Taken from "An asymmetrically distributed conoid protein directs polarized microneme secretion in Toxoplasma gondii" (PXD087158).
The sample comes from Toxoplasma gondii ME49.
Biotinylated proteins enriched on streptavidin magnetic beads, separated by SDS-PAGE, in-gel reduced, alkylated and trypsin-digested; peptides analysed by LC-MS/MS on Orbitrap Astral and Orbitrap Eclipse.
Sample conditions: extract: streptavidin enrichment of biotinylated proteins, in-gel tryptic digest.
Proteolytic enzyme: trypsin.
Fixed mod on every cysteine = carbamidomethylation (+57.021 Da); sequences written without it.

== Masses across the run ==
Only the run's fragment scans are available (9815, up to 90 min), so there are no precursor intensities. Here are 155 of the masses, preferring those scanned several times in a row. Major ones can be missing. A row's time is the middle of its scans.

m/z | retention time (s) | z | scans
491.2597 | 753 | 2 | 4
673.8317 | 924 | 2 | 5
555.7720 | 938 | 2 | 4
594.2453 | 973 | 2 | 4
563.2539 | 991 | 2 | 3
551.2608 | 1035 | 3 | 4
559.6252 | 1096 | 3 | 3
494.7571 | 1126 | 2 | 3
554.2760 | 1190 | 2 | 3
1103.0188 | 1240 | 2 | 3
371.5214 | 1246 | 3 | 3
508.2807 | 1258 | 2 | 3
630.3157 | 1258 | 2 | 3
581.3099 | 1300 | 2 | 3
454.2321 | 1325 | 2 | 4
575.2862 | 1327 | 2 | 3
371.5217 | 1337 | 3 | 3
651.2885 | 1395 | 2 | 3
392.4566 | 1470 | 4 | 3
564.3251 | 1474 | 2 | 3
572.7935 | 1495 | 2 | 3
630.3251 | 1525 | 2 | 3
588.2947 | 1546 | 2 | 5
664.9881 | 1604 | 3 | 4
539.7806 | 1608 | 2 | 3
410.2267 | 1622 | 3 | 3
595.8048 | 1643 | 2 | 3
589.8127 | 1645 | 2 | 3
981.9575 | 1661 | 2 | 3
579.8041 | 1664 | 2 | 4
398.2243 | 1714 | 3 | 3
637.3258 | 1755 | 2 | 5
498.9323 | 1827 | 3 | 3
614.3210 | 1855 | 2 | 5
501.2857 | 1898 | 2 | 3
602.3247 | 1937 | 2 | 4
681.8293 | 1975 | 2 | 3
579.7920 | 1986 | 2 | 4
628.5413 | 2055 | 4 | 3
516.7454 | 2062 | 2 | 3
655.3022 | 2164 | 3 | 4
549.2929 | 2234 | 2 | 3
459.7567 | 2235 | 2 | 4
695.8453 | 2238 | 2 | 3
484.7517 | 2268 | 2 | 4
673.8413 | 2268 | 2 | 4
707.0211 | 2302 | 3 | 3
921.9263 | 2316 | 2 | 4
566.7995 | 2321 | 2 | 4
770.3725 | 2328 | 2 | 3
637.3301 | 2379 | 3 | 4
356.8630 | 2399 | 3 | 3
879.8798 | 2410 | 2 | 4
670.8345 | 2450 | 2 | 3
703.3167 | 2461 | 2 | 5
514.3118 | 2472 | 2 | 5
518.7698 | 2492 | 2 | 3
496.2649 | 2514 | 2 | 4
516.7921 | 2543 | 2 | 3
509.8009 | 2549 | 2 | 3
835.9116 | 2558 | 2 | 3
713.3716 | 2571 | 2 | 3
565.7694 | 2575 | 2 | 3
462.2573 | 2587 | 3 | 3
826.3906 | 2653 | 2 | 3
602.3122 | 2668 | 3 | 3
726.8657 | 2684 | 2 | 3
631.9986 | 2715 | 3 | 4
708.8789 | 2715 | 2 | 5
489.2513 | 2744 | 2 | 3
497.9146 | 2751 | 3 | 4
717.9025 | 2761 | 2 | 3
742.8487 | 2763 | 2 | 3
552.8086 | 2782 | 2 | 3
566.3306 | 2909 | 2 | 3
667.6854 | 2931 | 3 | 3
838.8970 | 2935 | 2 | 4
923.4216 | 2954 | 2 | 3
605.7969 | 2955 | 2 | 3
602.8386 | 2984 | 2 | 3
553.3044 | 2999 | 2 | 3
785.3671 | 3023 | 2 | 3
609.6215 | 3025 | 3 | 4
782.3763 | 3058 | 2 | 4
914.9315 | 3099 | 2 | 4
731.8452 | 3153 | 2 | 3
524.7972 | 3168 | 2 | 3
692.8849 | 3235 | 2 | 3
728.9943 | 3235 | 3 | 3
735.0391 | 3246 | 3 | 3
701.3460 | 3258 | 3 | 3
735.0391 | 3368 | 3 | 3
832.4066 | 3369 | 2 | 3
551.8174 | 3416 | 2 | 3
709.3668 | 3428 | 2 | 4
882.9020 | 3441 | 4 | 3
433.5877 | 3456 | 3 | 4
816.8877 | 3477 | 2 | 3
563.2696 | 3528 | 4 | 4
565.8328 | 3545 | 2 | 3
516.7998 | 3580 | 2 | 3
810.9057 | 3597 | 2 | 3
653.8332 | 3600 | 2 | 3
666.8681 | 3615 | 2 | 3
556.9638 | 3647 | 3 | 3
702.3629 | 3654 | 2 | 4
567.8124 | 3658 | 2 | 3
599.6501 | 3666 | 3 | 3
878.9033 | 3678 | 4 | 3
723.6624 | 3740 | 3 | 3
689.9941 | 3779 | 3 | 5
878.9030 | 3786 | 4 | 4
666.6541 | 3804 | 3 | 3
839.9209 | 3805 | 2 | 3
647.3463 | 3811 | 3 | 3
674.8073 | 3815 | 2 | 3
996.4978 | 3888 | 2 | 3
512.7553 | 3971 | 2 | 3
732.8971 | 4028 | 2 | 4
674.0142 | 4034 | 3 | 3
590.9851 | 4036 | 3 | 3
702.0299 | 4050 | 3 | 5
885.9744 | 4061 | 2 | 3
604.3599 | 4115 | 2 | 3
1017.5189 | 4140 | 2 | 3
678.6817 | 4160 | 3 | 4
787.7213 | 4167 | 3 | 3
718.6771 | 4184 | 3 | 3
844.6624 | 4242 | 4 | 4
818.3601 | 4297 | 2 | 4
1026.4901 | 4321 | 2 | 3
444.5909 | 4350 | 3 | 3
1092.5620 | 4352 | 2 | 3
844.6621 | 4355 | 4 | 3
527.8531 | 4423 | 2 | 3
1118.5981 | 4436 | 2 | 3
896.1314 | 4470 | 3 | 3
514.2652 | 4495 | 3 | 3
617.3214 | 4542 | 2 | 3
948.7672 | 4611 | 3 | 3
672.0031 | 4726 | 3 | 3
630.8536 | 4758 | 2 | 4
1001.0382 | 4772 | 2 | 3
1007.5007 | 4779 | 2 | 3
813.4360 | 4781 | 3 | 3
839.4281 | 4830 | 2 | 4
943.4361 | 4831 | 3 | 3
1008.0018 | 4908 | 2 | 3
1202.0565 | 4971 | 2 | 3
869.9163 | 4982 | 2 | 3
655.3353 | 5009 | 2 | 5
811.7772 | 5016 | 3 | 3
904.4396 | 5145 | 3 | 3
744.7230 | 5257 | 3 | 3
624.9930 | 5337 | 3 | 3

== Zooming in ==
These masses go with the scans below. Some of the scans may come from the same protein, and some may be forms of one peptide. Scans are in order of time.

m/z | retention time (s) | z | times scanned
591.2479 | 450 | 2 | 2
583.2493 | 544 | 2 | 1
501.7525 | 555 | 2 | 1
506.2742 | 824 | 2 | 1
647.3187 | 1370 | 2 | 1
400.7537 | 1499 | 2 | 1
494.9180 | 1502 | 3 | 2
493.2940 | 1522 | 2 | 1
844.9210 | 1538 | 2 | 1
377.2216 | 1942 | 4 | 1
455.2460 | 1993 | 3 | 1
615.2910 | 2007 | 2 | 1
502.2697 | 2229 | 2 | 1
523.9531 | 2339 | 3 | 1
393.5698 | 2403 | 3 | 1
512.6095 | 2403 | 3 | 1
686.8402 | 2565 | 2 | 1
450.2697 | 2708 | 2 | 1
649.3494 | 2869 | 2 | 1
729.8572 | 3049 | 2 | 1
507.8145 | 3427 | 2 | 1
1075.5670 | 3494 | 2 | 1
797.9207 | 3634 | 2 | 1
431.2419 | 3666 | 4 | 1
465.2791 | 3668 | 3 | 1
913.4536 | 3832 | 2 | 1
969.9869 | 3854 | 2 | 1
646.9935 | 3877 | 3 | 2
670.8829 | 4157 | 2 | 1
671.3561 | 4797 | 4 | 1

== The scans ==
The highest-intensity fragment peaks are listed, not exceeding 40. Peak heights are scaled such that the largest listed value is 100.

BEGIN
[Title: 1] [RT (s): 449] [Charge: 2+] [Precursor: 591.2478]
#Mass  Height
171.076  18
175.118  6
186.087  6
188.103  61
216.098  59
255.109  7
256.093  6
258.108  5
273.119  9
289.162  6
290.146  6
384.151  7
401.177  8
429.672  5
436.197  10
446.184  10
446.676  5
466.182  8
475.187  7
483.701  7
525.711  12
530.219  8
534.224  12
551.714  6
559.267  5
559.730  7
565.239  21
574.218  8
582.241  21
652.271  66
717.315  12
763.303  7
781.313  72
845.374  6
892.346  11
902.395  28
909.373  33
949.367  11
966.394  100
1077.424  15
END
Call: NTGQESEM(+15.99)NR, 99%
Protein: fructose-bisphosphatase (TGME49_247510, A0A125YGG4)
Fragment assignments: 966.39 -> y8, 781.31 -> y6, 652.27 -> y5, 188.10 -> a2, 216.10 -> b2, 909.37 -> y7, 902.40 -> y8-64, 582.24 -> prec-18(2+), 565.24 -> y4, 525.71 -> y9-17(2+), 717.32 -> y6-64, 534.22 -> y9(2+), 949.37 -> y8-17, 892.35 -> y7-17, 436.20 -> y3, 446.18 -> y7-18(2+), 273.12 -> b3, 401.18 -> b4, 530.22 -> b5, 763.30 -> y6-18, 475.19 -> y8-17(2+), 255.11 -> b3-18, 483.70 -> y8(2+), 384.15 -> b4-17, 175.12 -> y1, 289.16 -> y2, 256.09 -> b3-17, 845.37 -> y7-64, 186.09 -> internal GQ, 258.11 -> internal QE, 446.68 -> y7-17(2+)

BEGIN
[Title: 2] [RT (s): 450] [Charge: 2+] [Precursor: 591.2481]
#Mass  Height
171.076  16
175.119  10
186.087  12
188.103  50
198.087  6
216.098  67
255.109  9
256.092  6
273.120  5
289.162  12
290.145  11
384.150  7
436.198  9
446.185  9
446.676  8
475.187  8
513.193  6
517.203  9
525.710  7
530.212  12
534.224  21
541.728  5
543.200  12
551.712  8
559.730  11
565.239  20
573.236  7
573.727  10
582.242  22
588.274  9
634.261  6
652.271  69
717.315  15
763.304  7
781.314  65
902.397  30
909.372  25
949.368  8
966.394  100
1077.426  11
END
Same precursor as scan 1 and at about the same time. The peaks in common include scan 1's y2, y3, y4, y5, y6, y7, y8 and y9(2+).
Call: NTGQESEM(+15.99)NR, 99%
Protein: fructose-bisphosphatase (TGME49_247510, A0A125YGG4)
Fragment assignments: 966.39 -> y8, 652.27 -> y5, 216.10 -> b2, 781.31 -> y6, 188.10 -> a2, 902.40 -> y8-64, 909.37 -> y7, 582.24 -> prec-18(2+), 534.22 -> y9(2+), 565.24 -> y4, 717.32 -> y6-64, 289.16 -> y2, 186.09 -> internal GQ, 175.12 -> y1, 446.19 -> y7-18(2+), 255.11 -> b3-18, 588.27 -> y5-64, 436.20 -> y3, 446.68 -> y7-17(2+), 949.37 -> y8-17, 475.19 -> y8-17(2+), 763.30 -> y6-18, 525.71 -> y9-17(2+), 384.15 -> b4-17, 256.09 -> b3-17, 513.19 -> b5-17, 198.09 -> b2-18, 634.26 -> y5-18, 273.12 -> b3

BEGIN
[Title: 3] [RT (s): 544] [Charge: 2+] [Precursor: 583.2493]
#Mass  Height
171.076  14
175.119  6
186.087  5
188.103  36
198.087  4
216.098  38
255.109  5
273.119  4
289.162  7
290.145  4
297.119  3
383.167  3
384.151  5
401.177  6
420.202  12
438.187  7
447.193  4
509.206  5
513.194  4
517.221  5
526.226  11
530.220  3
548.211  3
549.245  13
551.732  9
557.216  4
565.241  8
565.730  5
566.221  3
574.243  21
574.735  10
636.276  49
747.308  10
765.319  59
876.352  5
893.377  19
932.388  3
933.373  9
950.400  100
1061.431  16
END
Against scan 1, the neutral mass is about 16.00 Da lighter. Recurring here: that scan's b2, b3, b4, b5, y1 and y2. Moved by the same mass: scan 1's y3 to 420.20, y4 to 549.25, y5 to 636.28, y6 to 765.32, y7 to 893.38.
Call: NTGQESEMNR, 99%
Protein: fructose-bisphosphatase (TGME49_247510, A0A125YGG4)
Fragment assignments: 950.40 -> y8, 765.32 -> y6, 636.28 -> y5, 216.10 -> b2, 188.10 -> a2, 574.24 -> prec-18(2+), 893.38 -> y7, 549.25 -> y4, 420.20 -> y3, 526.23 -> y9(2+), 747.31 -> y6-18, 574.74 -> prec-17(2+), 933.37 -> y8-17, 289.16 -> y2, 438.19 -> y7-18(2+), 175.12 -> y1, 401.18 -> b4, 186.09 -> internal GQ, 384.15 -> b4-17, 517.22 -> y9-18(2+), 876.35 -> y7-17, 255.11 -> b3-18, 447.19 -> y7(2+), 198.09 -> b2-18, 273.12 -> b3, 513.19 -> b5-17, 530.22 -> b5, 383.17 -> y6(2+), 932.39 -> y8-18

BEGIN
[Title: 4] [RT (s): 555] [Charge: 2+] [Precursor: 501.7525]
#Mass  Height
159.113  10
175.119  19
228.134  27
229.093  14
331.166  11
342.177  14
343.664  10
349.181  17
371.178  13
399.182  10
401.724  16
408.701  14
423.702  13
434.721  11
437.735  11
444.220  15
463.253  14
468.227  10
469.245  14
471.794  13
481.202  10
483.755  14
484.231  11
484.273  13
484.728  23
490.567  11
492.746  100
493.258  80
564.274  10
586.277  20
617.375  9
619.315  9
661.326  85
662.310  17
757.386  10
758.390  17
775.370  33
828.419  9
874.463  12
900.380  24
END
Call: LNNPSQSSR, 99%
Protein: PRP38 family protein (TGME49_285230, A0A125YPV9)
Fragment assignments: 492.75 -> prec-18(2+), 661.33 -> y6, 775.37 -> y7, 228.13 -> b2, 175.12 -> y1, 349.18 -> y3, 342.18 -> b3, 331.17 -> y6(2+), 564.27 -> y5

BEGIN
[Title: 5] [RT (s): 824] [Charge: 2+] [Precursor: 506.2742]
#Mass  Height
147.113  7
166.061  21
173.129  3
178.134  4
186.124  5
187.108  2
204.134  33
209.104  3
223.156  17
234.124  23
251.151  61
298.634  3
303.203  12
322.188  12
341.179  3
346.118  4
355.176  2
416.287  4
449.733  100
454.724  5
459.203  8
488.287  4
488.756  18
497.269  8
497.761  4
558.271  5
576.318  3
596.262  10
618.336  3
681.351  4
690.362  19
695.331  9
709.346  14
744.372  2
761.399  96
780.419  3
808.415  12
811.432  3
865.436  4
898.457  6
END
Call: LHANCLVGK, 99%
Protein: fructose-bisphosphatase (TGME49_247510, A0A125YGG4)
Fragment assignments: 449.73 -> y8(2+), 761.40 -> y7, 251.15 -> b2, 204.13 -> y2, 690.36 -> y6, 223.16 -> a2, 709.35 -> b6, 808.42 -> b7, 303.20 -> y3, 322.19 -> b3, 596.26 -> b5, 497.27 -> prec-18(2+), 459.20 -> internal ANCL, 147.11 -> y1, 898.46 -> y8, 186.12 -> y2-18, 865.44 -> b8, 497.76 -> prec-17(2+), 346.12 -> internal ANC, 681.35 -> a6, 416.29 -> y4, 576.32 -> y5, 298.63 -> b5(2+), 209.10 -> internal HA, 780.42 -> a7, 355.18 -> b6(2+), 187.11 -> y2-17, 744.37 -> y7-17

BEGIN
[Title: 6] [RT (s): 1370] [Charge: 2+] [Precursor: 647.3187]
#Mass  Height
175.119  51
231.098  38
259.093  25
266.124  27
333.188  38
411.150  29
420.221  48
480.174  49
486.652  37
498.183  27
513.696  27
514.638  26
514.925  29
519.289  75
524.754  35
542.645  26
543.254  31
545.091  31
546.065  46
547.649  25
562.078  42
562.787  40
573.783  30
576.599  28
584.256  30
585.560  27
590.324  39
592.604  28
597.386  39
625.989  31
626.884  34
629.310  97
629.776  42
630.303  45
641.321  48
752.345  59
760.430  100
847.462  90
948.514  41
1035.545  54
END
Call: EESTSLGAVSSAR, 99%
Protein: Transcription initiation factor IIF subunit alpha (TGME49_289950, S8EX22)
Fragment assignments: 760.43 -> y8, 847.46 -> y9, 519.29 -> y5, 1035.55 -> y11, 175.12 -> y1, 420.22 -> y4, 948.51 -> y10, 590.32 -> y6, 231.10 -> a2, 333.19 -> y3, 259.09 -> b2

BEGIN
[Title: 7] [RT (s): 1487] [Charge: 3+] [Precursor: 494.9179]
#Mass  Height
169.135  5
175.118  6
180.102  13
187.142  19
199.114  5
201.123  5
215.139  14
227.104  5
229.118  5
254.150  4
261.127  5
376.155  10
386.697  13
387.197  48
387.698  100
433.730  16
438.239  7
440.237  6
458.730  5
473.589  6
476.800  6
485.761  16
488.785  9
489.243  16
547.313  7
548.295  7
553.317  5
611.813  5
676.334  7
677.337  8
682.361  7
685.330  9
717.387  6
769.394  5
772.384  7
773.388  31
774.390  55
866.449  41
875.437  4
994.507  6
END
Call: IM(+15.99)DIQPSELHQR, 99%
Protein: fructose-bisphosphatase (TGME49_247510, A0A125YGG4)
Fragment assignments: 866.45 -> y7, 489.24 -> b4, 433.73 -> y7(2+), 376.16 -> b3, 685.33 -> y11(2+), 682.36 -> y5, 676.33 -> y11-18(2+), 440.24 -> y3, 175.12 -> y1, 994.51 -> y8, 261.13 -> b2, 553.32 -> y4, 769.39 -> y6, 611.81 -> y10(2+)

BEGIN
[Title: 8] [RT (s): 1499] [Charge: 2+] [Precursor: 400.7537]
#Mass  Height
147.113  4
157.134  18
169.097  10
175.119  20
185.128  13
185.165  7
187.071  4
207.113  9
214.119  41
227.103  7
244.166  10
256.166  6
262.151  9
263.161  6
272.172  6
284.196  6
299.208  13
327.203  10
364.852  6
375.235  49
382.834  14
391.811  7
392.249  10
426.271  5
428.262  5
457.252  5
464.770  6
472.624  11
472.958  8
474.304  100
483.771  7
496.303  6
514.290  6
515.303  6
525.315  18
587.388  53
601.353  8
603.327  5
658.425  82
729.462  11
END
Call: AAALVLSR, 99%
Protein: Uncharacterized protein (TGME49_265990, S8EW69)
Fragment assignments: 474.30 -> y4, 658.43 -> y6, 587.39 -> y5, 375.24 -> y3, 214.12 -> b3, 175.12 -> y1, 157.13 -> internal AL-28, 185.13 -> internal AL, 299.21 -> a4, 729.46 -> y7, 327.20 -> b4, 262.15 -> y2, 256.17 -> internal AAL, 284.20 -> internal ALV, 426.27 -> b5

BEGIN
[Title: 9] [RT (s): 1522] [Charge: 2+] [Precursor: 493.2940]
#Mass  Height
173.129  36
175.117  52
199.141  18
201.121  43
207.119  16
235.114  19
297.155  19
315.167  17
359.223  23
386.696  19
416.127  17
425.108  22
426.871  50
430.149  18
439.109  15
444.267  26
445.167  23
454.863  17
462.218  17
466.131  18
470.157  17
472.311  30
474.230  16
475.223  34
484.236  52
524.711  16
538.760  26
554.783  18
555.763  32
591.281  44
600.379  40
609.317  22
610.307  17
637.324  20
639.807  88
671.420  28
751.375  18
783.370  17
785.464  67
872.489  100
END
Call: ISNAQIAIR, 99%
Protein: Developmentally-regulated GTP-binding protein 1 (TGME49_244310, A0A125YSF2)
Fragment assignments: 872.49 -> y8, 785.46 -> y7, 175.12 -> y1, 201.12 -> b2, 600.38 -> y5, 173.13 -> a2, 671.42 -> y6, 297.16 -> b3-18, 610.31 -> b6-17, 315.17 -> b3

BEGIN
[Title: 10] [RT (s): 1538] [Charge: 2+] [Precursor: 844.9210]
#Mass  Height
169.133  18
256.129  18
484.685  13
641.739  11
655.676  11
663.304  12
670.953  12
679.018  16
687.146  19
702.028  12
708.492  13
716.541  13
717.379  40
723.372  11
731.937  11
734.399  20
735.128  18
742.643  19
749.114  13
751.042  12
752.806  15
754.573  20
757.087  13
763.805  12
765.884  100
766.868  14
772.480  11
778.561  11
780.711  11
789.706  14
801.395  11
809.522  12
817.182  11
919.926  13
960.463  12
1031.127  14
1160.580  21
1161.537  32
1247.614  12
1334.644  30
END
Call: SAPVSSSLNEPSSTTPK, 99%
Protein: PRP38 family protein (TGME49_285230, A0A125YPV9)
Fragment assignments: 765.88 -> y15(2+), 717.38 -> y7, 1334.64 -> y13, 1160.58 -> y11, 256.13 -> b3, 960.46 -> y9, 1247.61 -> y12

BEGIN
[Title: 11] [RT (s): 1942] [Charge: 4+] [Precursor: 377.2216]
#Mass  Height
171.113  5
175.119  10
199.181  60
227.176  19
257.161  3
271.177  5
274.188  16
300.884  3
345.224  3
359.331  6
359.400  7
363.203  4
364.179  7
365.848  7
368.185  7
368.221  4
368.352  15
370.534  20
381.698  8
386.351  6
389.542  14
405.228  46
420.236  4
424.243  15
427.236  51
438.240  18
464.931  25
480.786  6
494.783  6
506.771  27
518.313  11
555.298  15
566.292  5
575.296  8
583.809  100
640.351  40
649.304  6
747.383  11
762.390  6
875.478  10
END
Call: ILLGPHKNDLMVR, 99%
Protein: FACT complex subunit SSRP1 (SSRP1, A0A125YVQ6)
Fragment assignments: 583.81 -> y10(2+), 199.18 -> a2, 427.24 -> y11(3+), 405.23 -> y3, 640.35 -> y11(2+), 506.77 -> y8(2+), 464.93 -> y12(3+), 370.53 -> y9(3+), 227.18 -> b2, 438.24 -> y7(2+), 274.19 -> y2, 555.30 -> y9(2+), 389.54 -> y10(3+), 518.31 -> y4, 747.38 -> y6, 875.48 -> y7, 175.12 -> y1, 575.30 -> y10-17(2+), 494.78 -> b9(2+), 171.11 -> internal LG, 420.24 -> internal GPHK, 257.16 -> y2-17

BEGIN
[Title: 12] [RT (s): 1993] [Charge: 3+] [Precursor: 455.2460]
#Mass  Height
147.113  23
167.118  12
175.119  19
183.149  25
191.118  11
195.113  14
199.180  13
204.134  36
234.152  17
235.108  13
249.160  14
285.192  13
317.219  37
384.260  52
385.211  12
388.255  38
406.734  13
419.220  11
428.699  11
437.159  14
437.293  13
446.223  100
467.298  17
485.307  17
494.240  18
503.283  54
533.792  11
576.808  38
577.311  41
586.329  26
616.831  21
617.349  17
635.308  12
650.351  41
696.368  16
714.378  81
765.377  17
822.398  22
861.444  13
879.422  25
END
Call: KGVVTGGDFDALGK, 99%
Protein: Cathepsin B (TGME49_249670, A0A125YP92)
Fragment assignments: 714.38 -> b8, 503.28 -> y5, 384.26 -> b4, 650.35 -> y6, 388.26 -> y4, 317.22 -> y3, 204.13 -> y2, 879.42 -> y9, 147.11 -> y1, 822.40 -> y8, 234.15 -> b5-18(2+), 765.38 -> y7, 485.31 -> b5, 467.30 -> b5-18, 696.37 -> b8-18, 861.44 -> b9, 285.19 -> b3

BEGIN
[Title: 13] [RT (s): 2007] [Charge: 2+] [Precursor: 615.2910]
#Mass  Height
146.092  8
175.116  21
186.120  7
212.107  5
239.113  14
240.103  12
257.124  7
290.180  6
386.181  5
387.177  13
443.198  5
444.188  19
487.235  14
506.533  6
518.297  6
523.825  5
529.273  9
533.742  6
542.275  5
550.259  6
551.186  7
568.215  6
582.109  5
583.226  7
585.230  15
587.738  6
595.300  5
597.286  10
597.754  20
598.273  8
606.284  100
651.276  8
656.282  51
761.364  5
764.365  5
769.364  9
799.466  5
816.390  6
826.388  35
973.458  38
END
Call: QQFGIACSYR, 99%
Protein: FACT complex subunit SSRP1 (SSRP1, A0A125YVQ6)
Fragment assignments: 606.28 -> prec-18(2+), 656.28 -> y5, 973.46 -> y8, 826.39 -> y7, 175.12 -> y1, 444.19 -> b4-17, 239.11 -> b2-18, 487.24 -> y8(2+), 769.36 -> y6, 257.12 -> b2, 568.22 -> y4-17, 386.18 -> b3-18, 443.20 -> b4-18

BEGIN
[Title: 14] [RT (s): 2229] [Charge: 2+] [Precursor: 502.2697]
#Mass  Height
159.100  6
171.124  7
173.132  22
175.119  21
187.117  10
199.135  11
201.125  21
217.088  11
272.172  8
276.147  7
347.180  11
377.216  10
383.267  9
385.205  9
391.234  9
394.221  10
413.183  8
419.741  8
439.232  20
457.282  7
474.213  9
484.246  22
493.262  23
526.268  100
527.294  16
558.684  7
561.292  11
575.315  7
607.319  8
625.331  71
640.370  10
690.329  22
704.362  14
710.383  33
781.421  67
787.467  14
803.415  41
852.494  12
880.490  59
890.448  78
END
Call: ISLEDVAEK, 99%
Protein: PCI domain-containing protein (TGME49_292220, S8G8Q2)
Fragment assignments: 890.45 -> y8, 803.42 -> y7, 710.38 -> b7-18, 493.26 -> prec-18(2+), 690.33 -> y6, 173.13 -> a2, 201.13 -> b2, 561.29 -> y5

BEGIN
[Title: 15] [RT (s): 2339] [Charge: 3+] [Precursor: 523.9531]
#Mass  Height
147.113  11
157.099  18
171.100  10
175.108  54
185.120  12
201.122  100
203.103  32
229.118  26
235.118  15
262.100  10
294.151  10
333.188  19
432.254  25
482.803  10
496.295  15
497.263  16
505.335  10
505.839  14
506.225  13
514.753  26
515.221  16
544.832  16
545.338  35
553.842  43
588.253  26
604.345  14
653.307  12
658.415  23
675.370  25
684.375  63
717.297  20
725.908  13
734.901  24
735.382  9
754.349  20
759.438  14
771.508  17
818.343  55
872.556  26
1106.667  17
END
Call: TTCTPHTLLLVASR, 99%
Protein: PCI domain-containing protein (TGME49_292220, S8G8Q2)
Fragment assignments: 684.38 -> y12(2+), 175.11 -> a2, 553.84 -> y10(2+), 545.34 -> y5, 203.10 -> b2, 872.56 -> y8, 432.25 -> y4, 675.37 -> y12-18(2+), 734.90 -> y13(2+), 333.19 -> y3, 1106.67 -> y10, 771.51 -> y7, 544.83 -> y10-18(2+), 235.12 -> internal PH

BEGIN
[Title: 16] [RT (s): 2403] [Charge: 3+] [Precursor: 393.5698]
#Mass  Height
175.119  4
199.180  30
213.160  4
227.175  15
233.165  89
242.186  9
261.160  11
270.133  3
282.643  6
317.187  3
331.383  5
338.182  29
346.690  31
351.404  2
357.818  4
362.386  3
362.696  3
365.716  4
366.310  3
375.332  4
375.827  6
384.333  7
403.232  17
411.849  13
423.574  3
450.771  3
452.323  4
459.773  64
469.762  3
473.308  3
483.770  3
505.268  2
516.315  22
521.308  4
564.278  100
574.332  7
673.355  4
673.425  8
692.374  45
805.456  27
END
Call: FIILKPEYR, 99%
Protein: Transcription initiation factor IIF subunit alpha (TGME49_289950, S8EX22)
Fragment assignments: 564.28 -> y4, 233.17 -> a2, 459.77 -> y7(2+), 692.37 -> y5, 346.69 -> y5(2+), 199.18 -> internal II-28, 338.18 -> y2, 805.46 -> y6, 516.32 -> y8(2+), 403.23 -> y6(2+), 227.18 -> internal II, 261.16 -> b2, 242.19 -> internal LK, 282.64 -> y4(2+), 175.12 -> y1, 452.32 -> internal ILKP, 450.77 -> y7-18(2+)

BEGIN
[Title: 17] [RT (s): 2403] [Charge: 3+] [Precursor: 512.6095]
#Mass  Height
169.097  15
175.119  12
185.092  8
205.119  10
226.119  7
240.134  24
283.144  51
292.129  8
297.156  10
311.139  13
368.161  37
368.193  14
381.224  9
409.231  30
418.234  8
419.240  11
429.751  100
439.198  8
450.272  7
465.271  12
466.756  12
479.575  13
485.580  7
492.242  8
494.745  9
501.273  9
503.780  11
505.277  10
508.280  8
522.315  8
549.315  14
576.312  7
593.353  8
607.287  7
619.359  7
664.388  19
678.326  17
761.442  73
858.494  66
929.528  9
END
Call: FYGAPAAPPAALPHR, 99%
Protein: PRP38 family protein (TGME49_285230, A0A125YPV9)
Fragment assignments: 429.75 -> y8(2+), 761.44 -> y7, 858.49 -> y8, 283.14 -> a2, 368.16 -> b3, 409.23 -> y3, 240.13 -> internal APA, 664.39 -> y6, 678.33 -> b7, 169.10 -> internal AP, 549.32 -> y11(2+), 311.14 -> b2, 175.12 -> y1, 465.27 -> y9(2+), 419.24 -> internal ALPH, 297.16 -> internal GAPA, 205.12 -> y3(2+), 505.28 -> internal PAAPPA, 929.53 -> y9, 381.22 -> y7(2+), 292.13 -> internal YGA, 439.20 -> b4, 593.35 -> y5, 522.32 -> y4, 226.12 -> internal GAP, 607.29 -> b6, 450.27 -> internal PPAAL

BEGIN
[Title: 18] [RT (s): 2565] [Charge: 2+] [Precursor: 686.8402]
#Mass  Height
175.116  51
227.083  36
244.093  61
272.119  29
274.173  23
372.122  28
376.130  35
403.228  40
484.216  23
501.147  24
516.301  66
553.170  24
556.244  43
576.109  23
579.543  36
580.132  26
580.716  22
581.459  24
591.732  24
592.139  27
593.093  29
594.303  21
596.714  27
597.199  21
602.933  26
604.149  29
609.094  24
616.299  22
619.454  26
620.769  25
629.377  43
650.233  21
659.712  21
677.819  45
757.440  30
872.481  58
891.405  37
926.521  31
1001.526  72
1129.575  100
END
Call: DQQEDQLLEVR, 99%
Protein: FACT complex subunit SSRP1 (SSRP1, A0A125YVQ6)
Fragment assignments: 1129.58 -> y9, 1001.53 -> y8, 244.09 -> b2, 872.48 -> y7, 175.12 -> y1, 403.23 -> y3

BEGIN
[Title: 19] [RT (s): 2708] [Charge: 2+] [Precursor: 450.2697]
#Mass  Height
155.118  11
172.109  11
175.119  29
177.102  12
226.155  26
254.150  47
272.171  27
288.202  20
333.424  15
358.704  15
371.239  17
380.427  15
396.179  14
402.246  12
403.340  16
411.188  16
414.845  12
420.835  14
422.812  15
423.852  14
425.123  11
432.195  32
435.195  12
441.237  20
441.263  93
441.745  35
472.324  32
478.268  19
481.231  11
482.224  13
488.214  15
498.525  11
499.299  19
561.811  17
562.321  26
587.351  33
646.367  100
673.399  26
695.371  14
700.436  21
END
Call: QALDALLR, 99%
Protein: Nop14-like family protein (TGME49_313130, A0A125YJC1)
Fragment assignments: 441.26 -> prec-18(2+), 587.35 -> y5, 472.32 -> y4, 175.12 -> y1, 700.44 -> y6, 288.20 -> y2, 411.19 -> b4-17, 482.22 -> b5-17, 172.11 -> a2

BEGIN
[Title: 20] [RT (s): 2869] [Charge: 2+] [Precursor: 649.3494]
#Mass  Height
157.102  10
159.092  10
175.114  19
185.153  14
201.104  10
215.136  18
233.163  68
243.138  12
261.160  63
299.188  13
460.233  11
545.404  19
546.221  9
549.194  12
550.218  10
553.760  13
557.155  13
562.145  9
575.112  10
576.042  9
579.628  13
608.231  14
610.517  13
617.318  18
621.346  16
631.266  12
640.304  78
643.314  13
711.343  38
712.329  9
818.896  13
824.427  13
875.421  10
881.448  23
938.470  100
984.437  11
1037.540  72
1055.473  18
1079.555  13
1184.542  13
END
Call: LFVGGLAYNTSR, 99%
Protein: FHA domain-containing protein (TGME49_267600, S8EYV9)
Fragment assignments: 938.47 -> y9, 640.30 -> y5, 1037.54 -> y10, 233.16 -> a2, 261.16 -> b2, 711.34 -> y6, 881.45 -> y8, 824.43 -> y7

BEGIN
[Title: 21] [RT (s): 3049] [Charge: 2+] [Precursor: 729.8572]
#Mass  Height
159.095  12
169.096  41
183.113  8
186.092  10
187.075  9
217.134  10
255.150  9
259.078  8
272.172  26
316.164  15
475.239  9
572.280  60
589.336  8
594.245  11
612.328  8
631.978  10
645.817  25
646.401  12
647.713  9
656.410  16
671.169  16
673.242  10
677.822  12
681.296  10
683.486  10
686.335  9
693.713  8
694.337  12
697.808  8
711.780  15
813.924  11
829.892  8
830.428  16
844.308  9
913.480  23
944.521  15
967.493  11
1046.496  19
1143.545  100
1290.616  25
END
Call: APFPDCDATLVPR, 99%
Protein: Cathepsin B (TGME49_249670, A0A125YP92)
Fragment assignments: 1143.55 -> y10, 572.28 -> y10(2+), 169.10 -> b2, 272.17 -> y2, 645.82 -> y11(2+), 1290.62 -> y11, 1046.50 -> y9, 656.41 -> y6, 316.16 -> b3, 694.34 -> y12(2+)

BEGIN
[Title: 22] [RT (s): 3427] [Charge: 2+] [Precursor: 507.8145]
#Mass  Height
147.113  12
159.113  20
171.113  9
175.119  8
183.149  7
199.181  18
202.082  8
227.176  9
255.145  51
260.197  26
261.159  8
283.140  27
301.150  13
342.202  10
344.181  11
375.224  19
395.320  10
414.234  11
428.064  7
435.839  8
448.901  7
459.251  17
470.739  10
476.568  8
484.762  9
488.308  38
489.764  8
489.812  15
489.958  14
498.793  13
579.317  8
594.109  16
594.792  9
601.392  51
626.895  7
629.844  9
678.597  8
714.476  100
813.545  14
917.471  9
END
Call: GGSVLLIDLK, 99%
Protein: FHA domain-containing protein (TGME49_267600, S8EYV9)
Fragment assignments: 714.48 -> y6, 601.39 -> y5, 488.31 -> y4, 283.14 -> b4-18, 260.20 -> y2, 375.22 -> y3, 199.18 -> internal LL-28, 813.55 -> y7, 301.15 -> b4, 147.11 -> y1, 414.23 -> b5, 342.20 -> internal LID, 227.18 -> internal LL, 202.08 -> b3

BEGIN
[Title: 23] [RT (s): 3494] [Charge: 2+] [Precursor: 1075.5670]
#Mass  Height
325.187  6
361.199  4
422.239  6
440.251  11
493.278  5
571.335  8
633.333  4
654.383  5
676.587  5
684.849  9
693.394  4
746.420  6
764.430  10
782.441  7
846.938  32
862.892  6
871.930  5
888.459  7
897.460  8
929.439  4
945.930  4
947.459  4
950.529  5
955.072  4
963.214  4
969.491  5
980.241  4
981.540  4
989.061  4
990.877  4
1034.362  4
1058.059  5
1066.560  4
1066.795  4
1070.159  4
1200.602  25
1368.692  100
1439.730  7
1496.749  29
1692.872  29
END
Call: VLGSTPVGAPAPSGASETPLWR, 90%
Protein: PCI domain-containing protein (TGME49_292220, S8G8Q2)
Fragment assignments: 1368.69 -> y13, 846.94 -> y17(2+), 1496.75 -> y15, 1692.87 -> y17, 1200.60 -> y11, 440.25 -> b5-18, 764.43 -> b9-18, 684.85 -> y13(2+), 571.34 -> y4, 897.46 -> y18(2+), 1439.73 -> y14, 782.44 -> b9, 888.46 -> y7, 325.19 -> internal PVGA, 422.24 -> internal PVGAP, 950.53 -> b11, 654.38 -> b7, 969.49 -> y20(2+), 493.28 -> internal PVGAPA, 693.39 -> b8-18, 1066.56 -> prec-18(2+), 361.20 -> y2

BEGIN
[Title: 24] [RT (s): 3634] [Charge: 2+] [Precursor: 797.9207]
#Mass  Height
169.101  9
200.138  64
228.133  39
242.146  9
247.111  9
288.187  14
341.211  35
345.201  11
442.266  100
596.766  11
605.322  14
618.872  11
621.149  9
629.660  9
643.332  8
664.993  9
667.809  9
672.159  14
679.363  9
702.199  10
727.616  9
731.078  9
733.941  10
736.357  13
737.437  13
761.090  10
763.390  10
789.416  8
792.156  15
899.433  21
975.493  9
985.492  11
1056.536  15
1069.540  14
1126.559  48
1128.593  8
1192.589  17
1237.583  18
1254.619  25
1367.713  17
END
Call: NLLQGGIYMYPPTK, 99%
Protein: fructose-bisphosphatase (TGME49_247510, A0A125YGG4)
Fragment assignments: 442.27 -> y4, 200.14 -> a2, 1126.56 -> y10, 228.13 -> b2, 1254.62 -> y11, 899.43 -> y7, 1237.58 -> y11-17, 1367.71 -> y12, 1069.54 -> y9

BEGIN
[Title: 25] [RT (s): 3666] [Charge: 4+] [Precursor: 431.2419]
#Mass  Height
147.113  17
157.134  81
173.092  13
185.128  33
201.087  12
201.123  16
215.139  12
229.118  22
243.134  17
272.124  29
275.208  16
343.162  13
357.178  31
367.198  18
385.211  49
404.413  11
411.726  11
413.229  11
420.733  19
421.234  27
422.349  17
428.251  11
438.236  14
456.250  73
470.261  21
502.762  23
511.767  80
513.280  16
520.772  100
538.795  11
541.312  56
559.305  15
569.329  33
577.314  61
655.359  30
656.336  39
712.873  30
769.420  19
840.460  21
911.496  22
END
Call: AILDGVIEAAIDHEKK, 99%
Protein: PCI domain-containing protein (TGME49_292220, S8G8Q2)
Fragment assignments: 520.77 -> y9(2+), 157.13 -> a2, 511.77 -> y9-18(2+), 456.25 -> y8(2+), 577.31 -> y10(2+), 541.31 -> y4, 385.21 -> y6(2+), 656.34 -> y5, 569.33 -> b6, 185.13 -> b2, 712.87 -> y13(2+), 655.36 -> y12(2+), 272.12 -> internal DGV, 911.50 -> y8, 229.12 -> internal LD, 840.46 -> y7, 470.26 -> b5, 769.42 -> y6, 420.73 -> y7(2+), 243.13 -> internal IE, 147.11 -> y1, 275.21 -> y2, 513.28 -> y14(3+), 201.12 -> internal LD-28, 173.09 -> internal EA-28, 215.14 -> internal IE-28, 201.09 -> internal EA, 411.73 -> y7-18(2+)

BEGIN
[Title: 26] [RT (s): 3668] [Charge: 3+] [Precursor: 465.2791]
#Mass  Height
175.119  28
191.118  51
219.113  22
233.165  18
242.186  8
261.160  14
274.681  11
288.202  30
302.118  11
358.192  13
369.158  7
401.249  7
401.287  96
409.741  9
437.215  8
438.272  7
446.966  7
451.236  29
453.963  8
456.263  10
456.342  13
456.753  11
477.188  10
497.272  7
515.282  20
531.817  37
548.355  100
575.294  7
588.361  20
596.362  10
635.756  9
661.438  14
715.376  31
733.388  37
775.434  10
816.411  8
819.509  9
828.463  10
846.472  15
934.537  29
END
Call: AFIKDGTLFLIR, 99%
Protein: PCI domain-containing protein (TGME49_292220, S8G8Q2)
Fragment assignments: 548.36 -> y4, 401.29 -> y3, 191.12 -> a2, 531.82 -> y9(2+), 733.39 -> b7, 715.38 -> b7-18, 288.20 -> y2, 934.54 -> y8, 175.12 -> y1, 219.11 -> b2, 588.36 -> y10(2+), 233.17 -> internal FI-28, 846.47 -> b8, 261.16 -> internal FI, 661.44 -> y5, 358.19 -> b7-18(2+), 274.68 -> y4(2+), 828.46 -> b8-18, 819.51 -> y7, 242.19 -> internal IK, 401.25 -> y7-18(2+), 497.27 -> b9(2+)

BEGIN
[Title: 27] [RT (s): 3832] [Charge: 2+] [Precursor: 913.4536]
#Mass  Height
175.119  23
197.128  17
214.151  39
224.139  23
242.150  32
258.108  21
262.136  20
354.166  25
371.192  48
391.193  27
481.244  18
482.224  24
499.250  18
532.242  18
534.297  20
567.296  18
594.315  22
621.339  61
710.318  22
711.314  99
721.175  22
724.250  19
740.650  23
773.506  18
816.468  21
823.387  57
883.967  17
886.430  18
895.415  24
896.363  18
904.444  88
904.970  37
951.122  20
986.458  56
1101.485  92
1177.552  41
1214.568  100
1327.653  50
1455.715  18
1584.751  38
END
Call: QLEQLLDYSDSPYVR, 99%
Protein: PRP38 family protein (TGME49_285230, A0A125YPV9)
Fragment assignments: 1214.57 -> y10, 1101.49 -> y9, 904.44 -> prec-18(2+), 621.34 -> y5, 823.39 -> y7, 986.46 -> y8, 1327.65 -> y11, 371.19 -> b3, 1584.75 -> y13, 242.15 -> b2, 354.17 -> b3-17, 482.22 -> b4-17, 175.12 -> y1, 224.14 -> b2-18, 258.11 -> internal EQ, 481.24 -> b4-18, 1455.72 -> y12, 499.25 -> b4

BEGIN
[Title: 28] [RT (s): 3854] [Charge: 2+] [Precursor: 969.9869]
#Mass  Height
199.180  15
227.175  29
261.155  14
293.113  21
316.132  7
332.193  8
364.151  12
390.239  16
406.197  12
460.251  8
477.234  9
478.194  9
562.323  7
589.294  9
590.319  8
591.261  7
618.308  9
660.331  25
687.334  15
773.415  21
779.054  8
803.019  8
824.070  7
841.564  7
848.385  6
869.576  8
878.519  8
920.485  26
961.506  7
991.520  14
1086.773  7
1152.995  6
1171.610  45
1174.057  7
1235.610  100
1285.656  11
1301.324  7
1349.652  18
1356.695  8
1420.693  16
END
Call: LLYEANPM(+15.99)AFLAEQAGGK, 99%
Protein: fructose-bisphosphatase (TGME49_247510, A0A125YGG4)
Fragment assignments: 1235.61 -> y12, 1171.61 -> y12-64, 227.18 -> b2, 920.49 -> y9, 660.33 -> y7, 773.42 -> y8, 293.11 -> internal YE, 1349.65 -> y13, 390.24 -> b3, 1420.69 -> y14, 199.18 -> a2, 687.33 -> b6-17, 261.16 -> y3, 991.52 -> y10, 364.15 -> internal YEA, 406.20 -> internal LYE, 1285.66 -> y13-64, 477.23 -> internal LYEA, 478.19 -> internal YEAN, 618.31 -> y12(2+), 589.29 -> y6, 460.25 -> y5, 590.32 -> b5, 1356.70 -> y14-64, 332.19 -> y4, 562.32 -> a5, 316.13 -> internal PM(+15.99)A, 848.39 -> y16-17(2+)

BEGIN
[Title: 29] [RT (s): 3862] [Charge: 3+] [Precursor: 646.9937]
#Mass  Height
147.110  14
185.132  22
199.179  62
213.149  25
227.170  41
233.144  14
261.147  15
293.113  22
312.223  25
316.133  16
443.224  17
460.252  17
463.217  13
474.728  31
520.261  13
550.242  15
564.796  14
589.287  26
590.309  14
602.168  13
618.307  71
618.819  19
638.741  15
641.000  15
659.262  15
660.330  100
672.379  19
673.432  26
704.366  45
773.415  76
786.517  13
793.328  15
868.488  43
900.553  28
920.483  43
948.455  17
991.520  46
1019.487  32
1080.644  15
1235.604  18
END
The same neutral mass as scan 28, in a different charge state and at about the same time. The peaks in common include that scan's y5, y6, y7, y8, y9, y10, y12 and y12(2+).
Call: LLYEANPM(+15.99)AFLAEQAGGK, 90%
Protein: fructose-bisphosphatase (TGME49_247510, A0A125YGG4)
Fragment assignments: 660.33 -> y7, 773.42 -> y8, 618.31 -> y12(2+), 199.18 -> a2, 991.52 -> y10, 704.37 -> b6, 920.48 -> y9, 1019.49 -> b9, 589.29 -> y6, 293.11 -> internal YE, 1235.60 -> y12, 460.25 -> y5, 948.46 -> b8, 443.22 -> y5-17, 316.13 -> internal PM(+15.99)A

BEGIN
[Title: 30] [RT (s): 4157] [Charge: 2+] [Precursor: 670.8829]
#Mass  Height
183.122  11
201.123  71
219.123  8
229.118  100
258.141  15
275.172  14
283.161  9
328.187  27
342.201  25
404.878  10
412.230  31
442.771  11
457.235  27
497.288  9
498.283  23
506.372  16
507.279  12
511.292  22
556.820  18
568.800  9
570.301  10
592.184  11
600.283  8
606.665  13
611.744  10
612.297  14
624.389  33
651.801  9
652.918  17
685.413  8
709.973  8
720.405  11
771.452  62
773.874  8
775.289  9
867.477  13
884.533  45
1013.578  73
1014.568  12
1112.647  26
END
Call: DLVELFLVHQK, 99%
Protein: Cytochrome C oxidase subunit IIa, putative (TGME49_226590, S8EUP1)
Fragment assignments: 229.12 -> b2, 1013.58 -> y8, 201.12 -> a2, 771.45 -> y6, 884.53 -> y7, 624.39 -> y5, 412.23 -> y3, 328.19 -> b3, 1112.65 -> y9, 342.20 -> internal LVE, 498.28 -> y8-18(2+), 275.17 -> y2, 442.77 -> y7(2+), 497.29 -> internal FLVH

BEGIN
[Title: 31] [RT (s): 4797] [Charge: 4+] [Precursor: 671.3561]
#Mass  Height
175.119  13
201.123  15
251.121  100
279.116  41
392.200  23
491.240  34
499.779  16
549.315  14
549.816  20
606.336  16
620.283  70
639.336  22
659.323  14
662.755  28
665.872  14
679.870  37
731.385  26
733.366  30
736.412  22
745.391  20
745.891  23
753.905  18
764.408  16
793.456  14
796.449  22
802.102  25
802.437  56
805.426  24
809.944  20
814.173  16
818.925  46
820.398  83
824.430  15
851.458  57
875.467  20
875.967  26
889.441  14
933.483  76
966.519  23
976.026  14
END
Call: MFLVPRPNSPHVNFILSLENAMR, 90%
Protein: FACT complex subunit SSRP1 (SSRP1, A0A125YVQ6)
Fragment assignments: 251.12 -> a2, 820.40 -> y7, 933.48 -> y8, 620.28 -> y5, 802.44 -> y21(3+) isotope, 818.93 -> b14(2+), 279.12 -> b2, 491.24 -> y4, 733.37 -> y6, 875.97 -> b15(2+) isotope, 802.10 -> y21(3+), 966.52 -> b17-18(2+), 745.89 -> b13(2+) isotope, 392.20 -> b3, 745.39 -> b13(2+), 875.47 -> b15(2+), 764.41 -> y20(3+), 201.12 -> internal LS, 175.12 -> y1

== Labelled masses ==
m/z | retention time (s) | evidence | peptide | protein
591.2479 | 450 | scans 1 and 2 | NTGQESEM(+15.99)NR | fructose-bisphosphatase (A0A125YGG4)
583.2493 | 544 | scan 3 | NTGQESEMNR | fructose-bisphosphatase (A0A125YGG4)
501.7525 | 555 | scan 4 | LNNPSQSSR | PRP38 family protein (A0A125YPV9)
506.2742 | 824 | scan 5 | LHANCLVGK | fructose-bisphosphatase (A0A125YGG4)
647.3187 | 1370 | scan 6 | EESTSLGAVSSAR | Transcription initiation factor IIF subunit alpha (S8EX22)
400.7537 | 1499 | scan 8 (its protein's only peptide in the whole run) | AAALVLSR | Uncharacterized protein (S8EW69) (rests on one peptide)
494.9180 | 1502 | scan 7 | IM(+15.99)DIQPSELHQR | fructose-bisphosphatase (A0A125YGG4)
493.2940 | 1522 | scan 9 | ISNAQIAIR | Developmentally-regulated GTP-binding protein 1 (A0A125YSF2)
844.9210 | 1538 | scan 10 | SAPVSSSLNEPSSTTPK | PRP38 family protein (A0A125YPV9)
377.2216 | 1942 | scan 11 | ILLGPHKNDLMVR | SSRP1
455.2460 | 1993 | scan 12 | KGVVTGGDFDALGK | Cathepsin B (A0A125YP92)
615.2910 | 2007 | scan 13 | QQFGIACSYR | SSRP1
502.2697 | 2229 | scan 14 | ISLEDVAEK | PCI domain-containing protein (S8G8Q2)
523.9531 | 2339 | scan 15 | TTCTPHTLLLVASR | PCI domain-containing protein (S8G8Q2)
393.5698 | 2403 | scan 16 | FIILKPEYR | Transcription initiation factor IIF subunit alpha (S8EX22)
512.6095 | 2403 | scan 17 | FYGAPAAPPAALPHR | PRP38 family protein (A0A125YPV9)
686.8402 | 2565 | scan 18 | DQQEDQLLEVR | SSRP1
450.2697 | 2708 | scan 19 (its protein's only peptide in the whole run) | QALDALLR | Nop14-like family protein (A0A125YJC1) (rests on one peptide)
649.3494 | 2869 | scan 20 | LFVGGLAYNTSR | FHA domain-containing protein (S8EYV9)
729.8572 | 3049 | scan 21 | APFPDCDATLVPR | Cathepsin B (A0A125YP92)
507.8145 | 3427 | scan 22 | GGSVLLIDLK | FHA domain-containing protein (S8EYV9)
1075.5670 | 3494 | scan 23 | VLGSTPVGAPAPSGASETPLWR | PCI domain-containing protein (S8G8Q2)
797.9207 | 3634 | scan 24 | NLLQGGIYMYPPTK | fructose-bisphosphatase (A0A125YGG4)
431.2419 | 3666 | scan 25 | AILDGVIEAAIDHEKK | PCI domain-containing protein (S8G8Q2)
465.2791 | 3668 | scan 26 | AFIKDGTLFLIR | PCI domain-containing protein (S8G8Q2)
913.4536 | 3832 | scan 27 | QLEQLLDYSDSPYVR | PRP38 family protein (A0A125YPV9)
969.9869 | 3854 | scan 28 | LLYEANPM(+15.99)AFLAEQAGGK | fructose-bisphosphatase (A0A125YGG4)
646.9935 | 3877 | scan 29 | LLYEANPM(+15.99)AFLAEQAGGK | fructose-bisphosphatase (A0A125YGG4)
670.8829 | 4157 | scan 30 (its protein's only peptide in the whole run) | DLVELFLVHQK | Cytochrome C oxidase subunit IIa, putative (S8EUP1) (rests on one peptide)
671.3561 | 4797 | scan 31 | MFLVPRPNSPHVNFILSLENAMR | SSRP1

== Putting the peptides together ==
- Scans 1, 2, 3, 5, 7, 24, 28 and 29: 5 peptides of fructose-bisphosphatase (TGME49_247510, A0A125YGG4). These scans cover residues 55-64, 285-298, 307-324, 332-343 and 370-378 of its 381 residues.
- Scans 4, 10, 17 and 27: 4 peptides of PRP38 family protein (TGME49_285230, A0A125YPV9). These scans cover residues 42-56, 218-232, 510-518 and 551-567 of its 614 residues.
- Scans 6 and 16: 2 peptides of Transcription initiation factor IIF subunit alpha (TGME49_289950, S8EX22). These scans cover residues 38-50 and 535-543 of its 544 residues.
- Scans 11, 13, 18 and 31: 4 peptides of FACT complex subunit SSRP1 (SSRP1, A0A125YVQ6). These scans cover residues 85-97, 182-192, 271-293 and 363-372 of its 539 residues.
- Scans 12 and 21: 2 peptides of Cathepsin B (TGME49_249670, A0A125YP92). These scans cover residues 365-378 and 396-408 of its 572 residues.
- Scans 14, 15, 23, 25 and 26: 5 peptides of PCI domain-containing protein (TGME49_292220, S8G8Q2). These scans cover residues 61-74, 195-216, 406-417, 438-446 and 462-477 of its 558 residues.
- Scans 20 and 22: 2 peptides of FHA domain-containing protein (TGME49_267600, S8EYV9). These scans cover residues 216-225 and 304-315 of its 719 residues.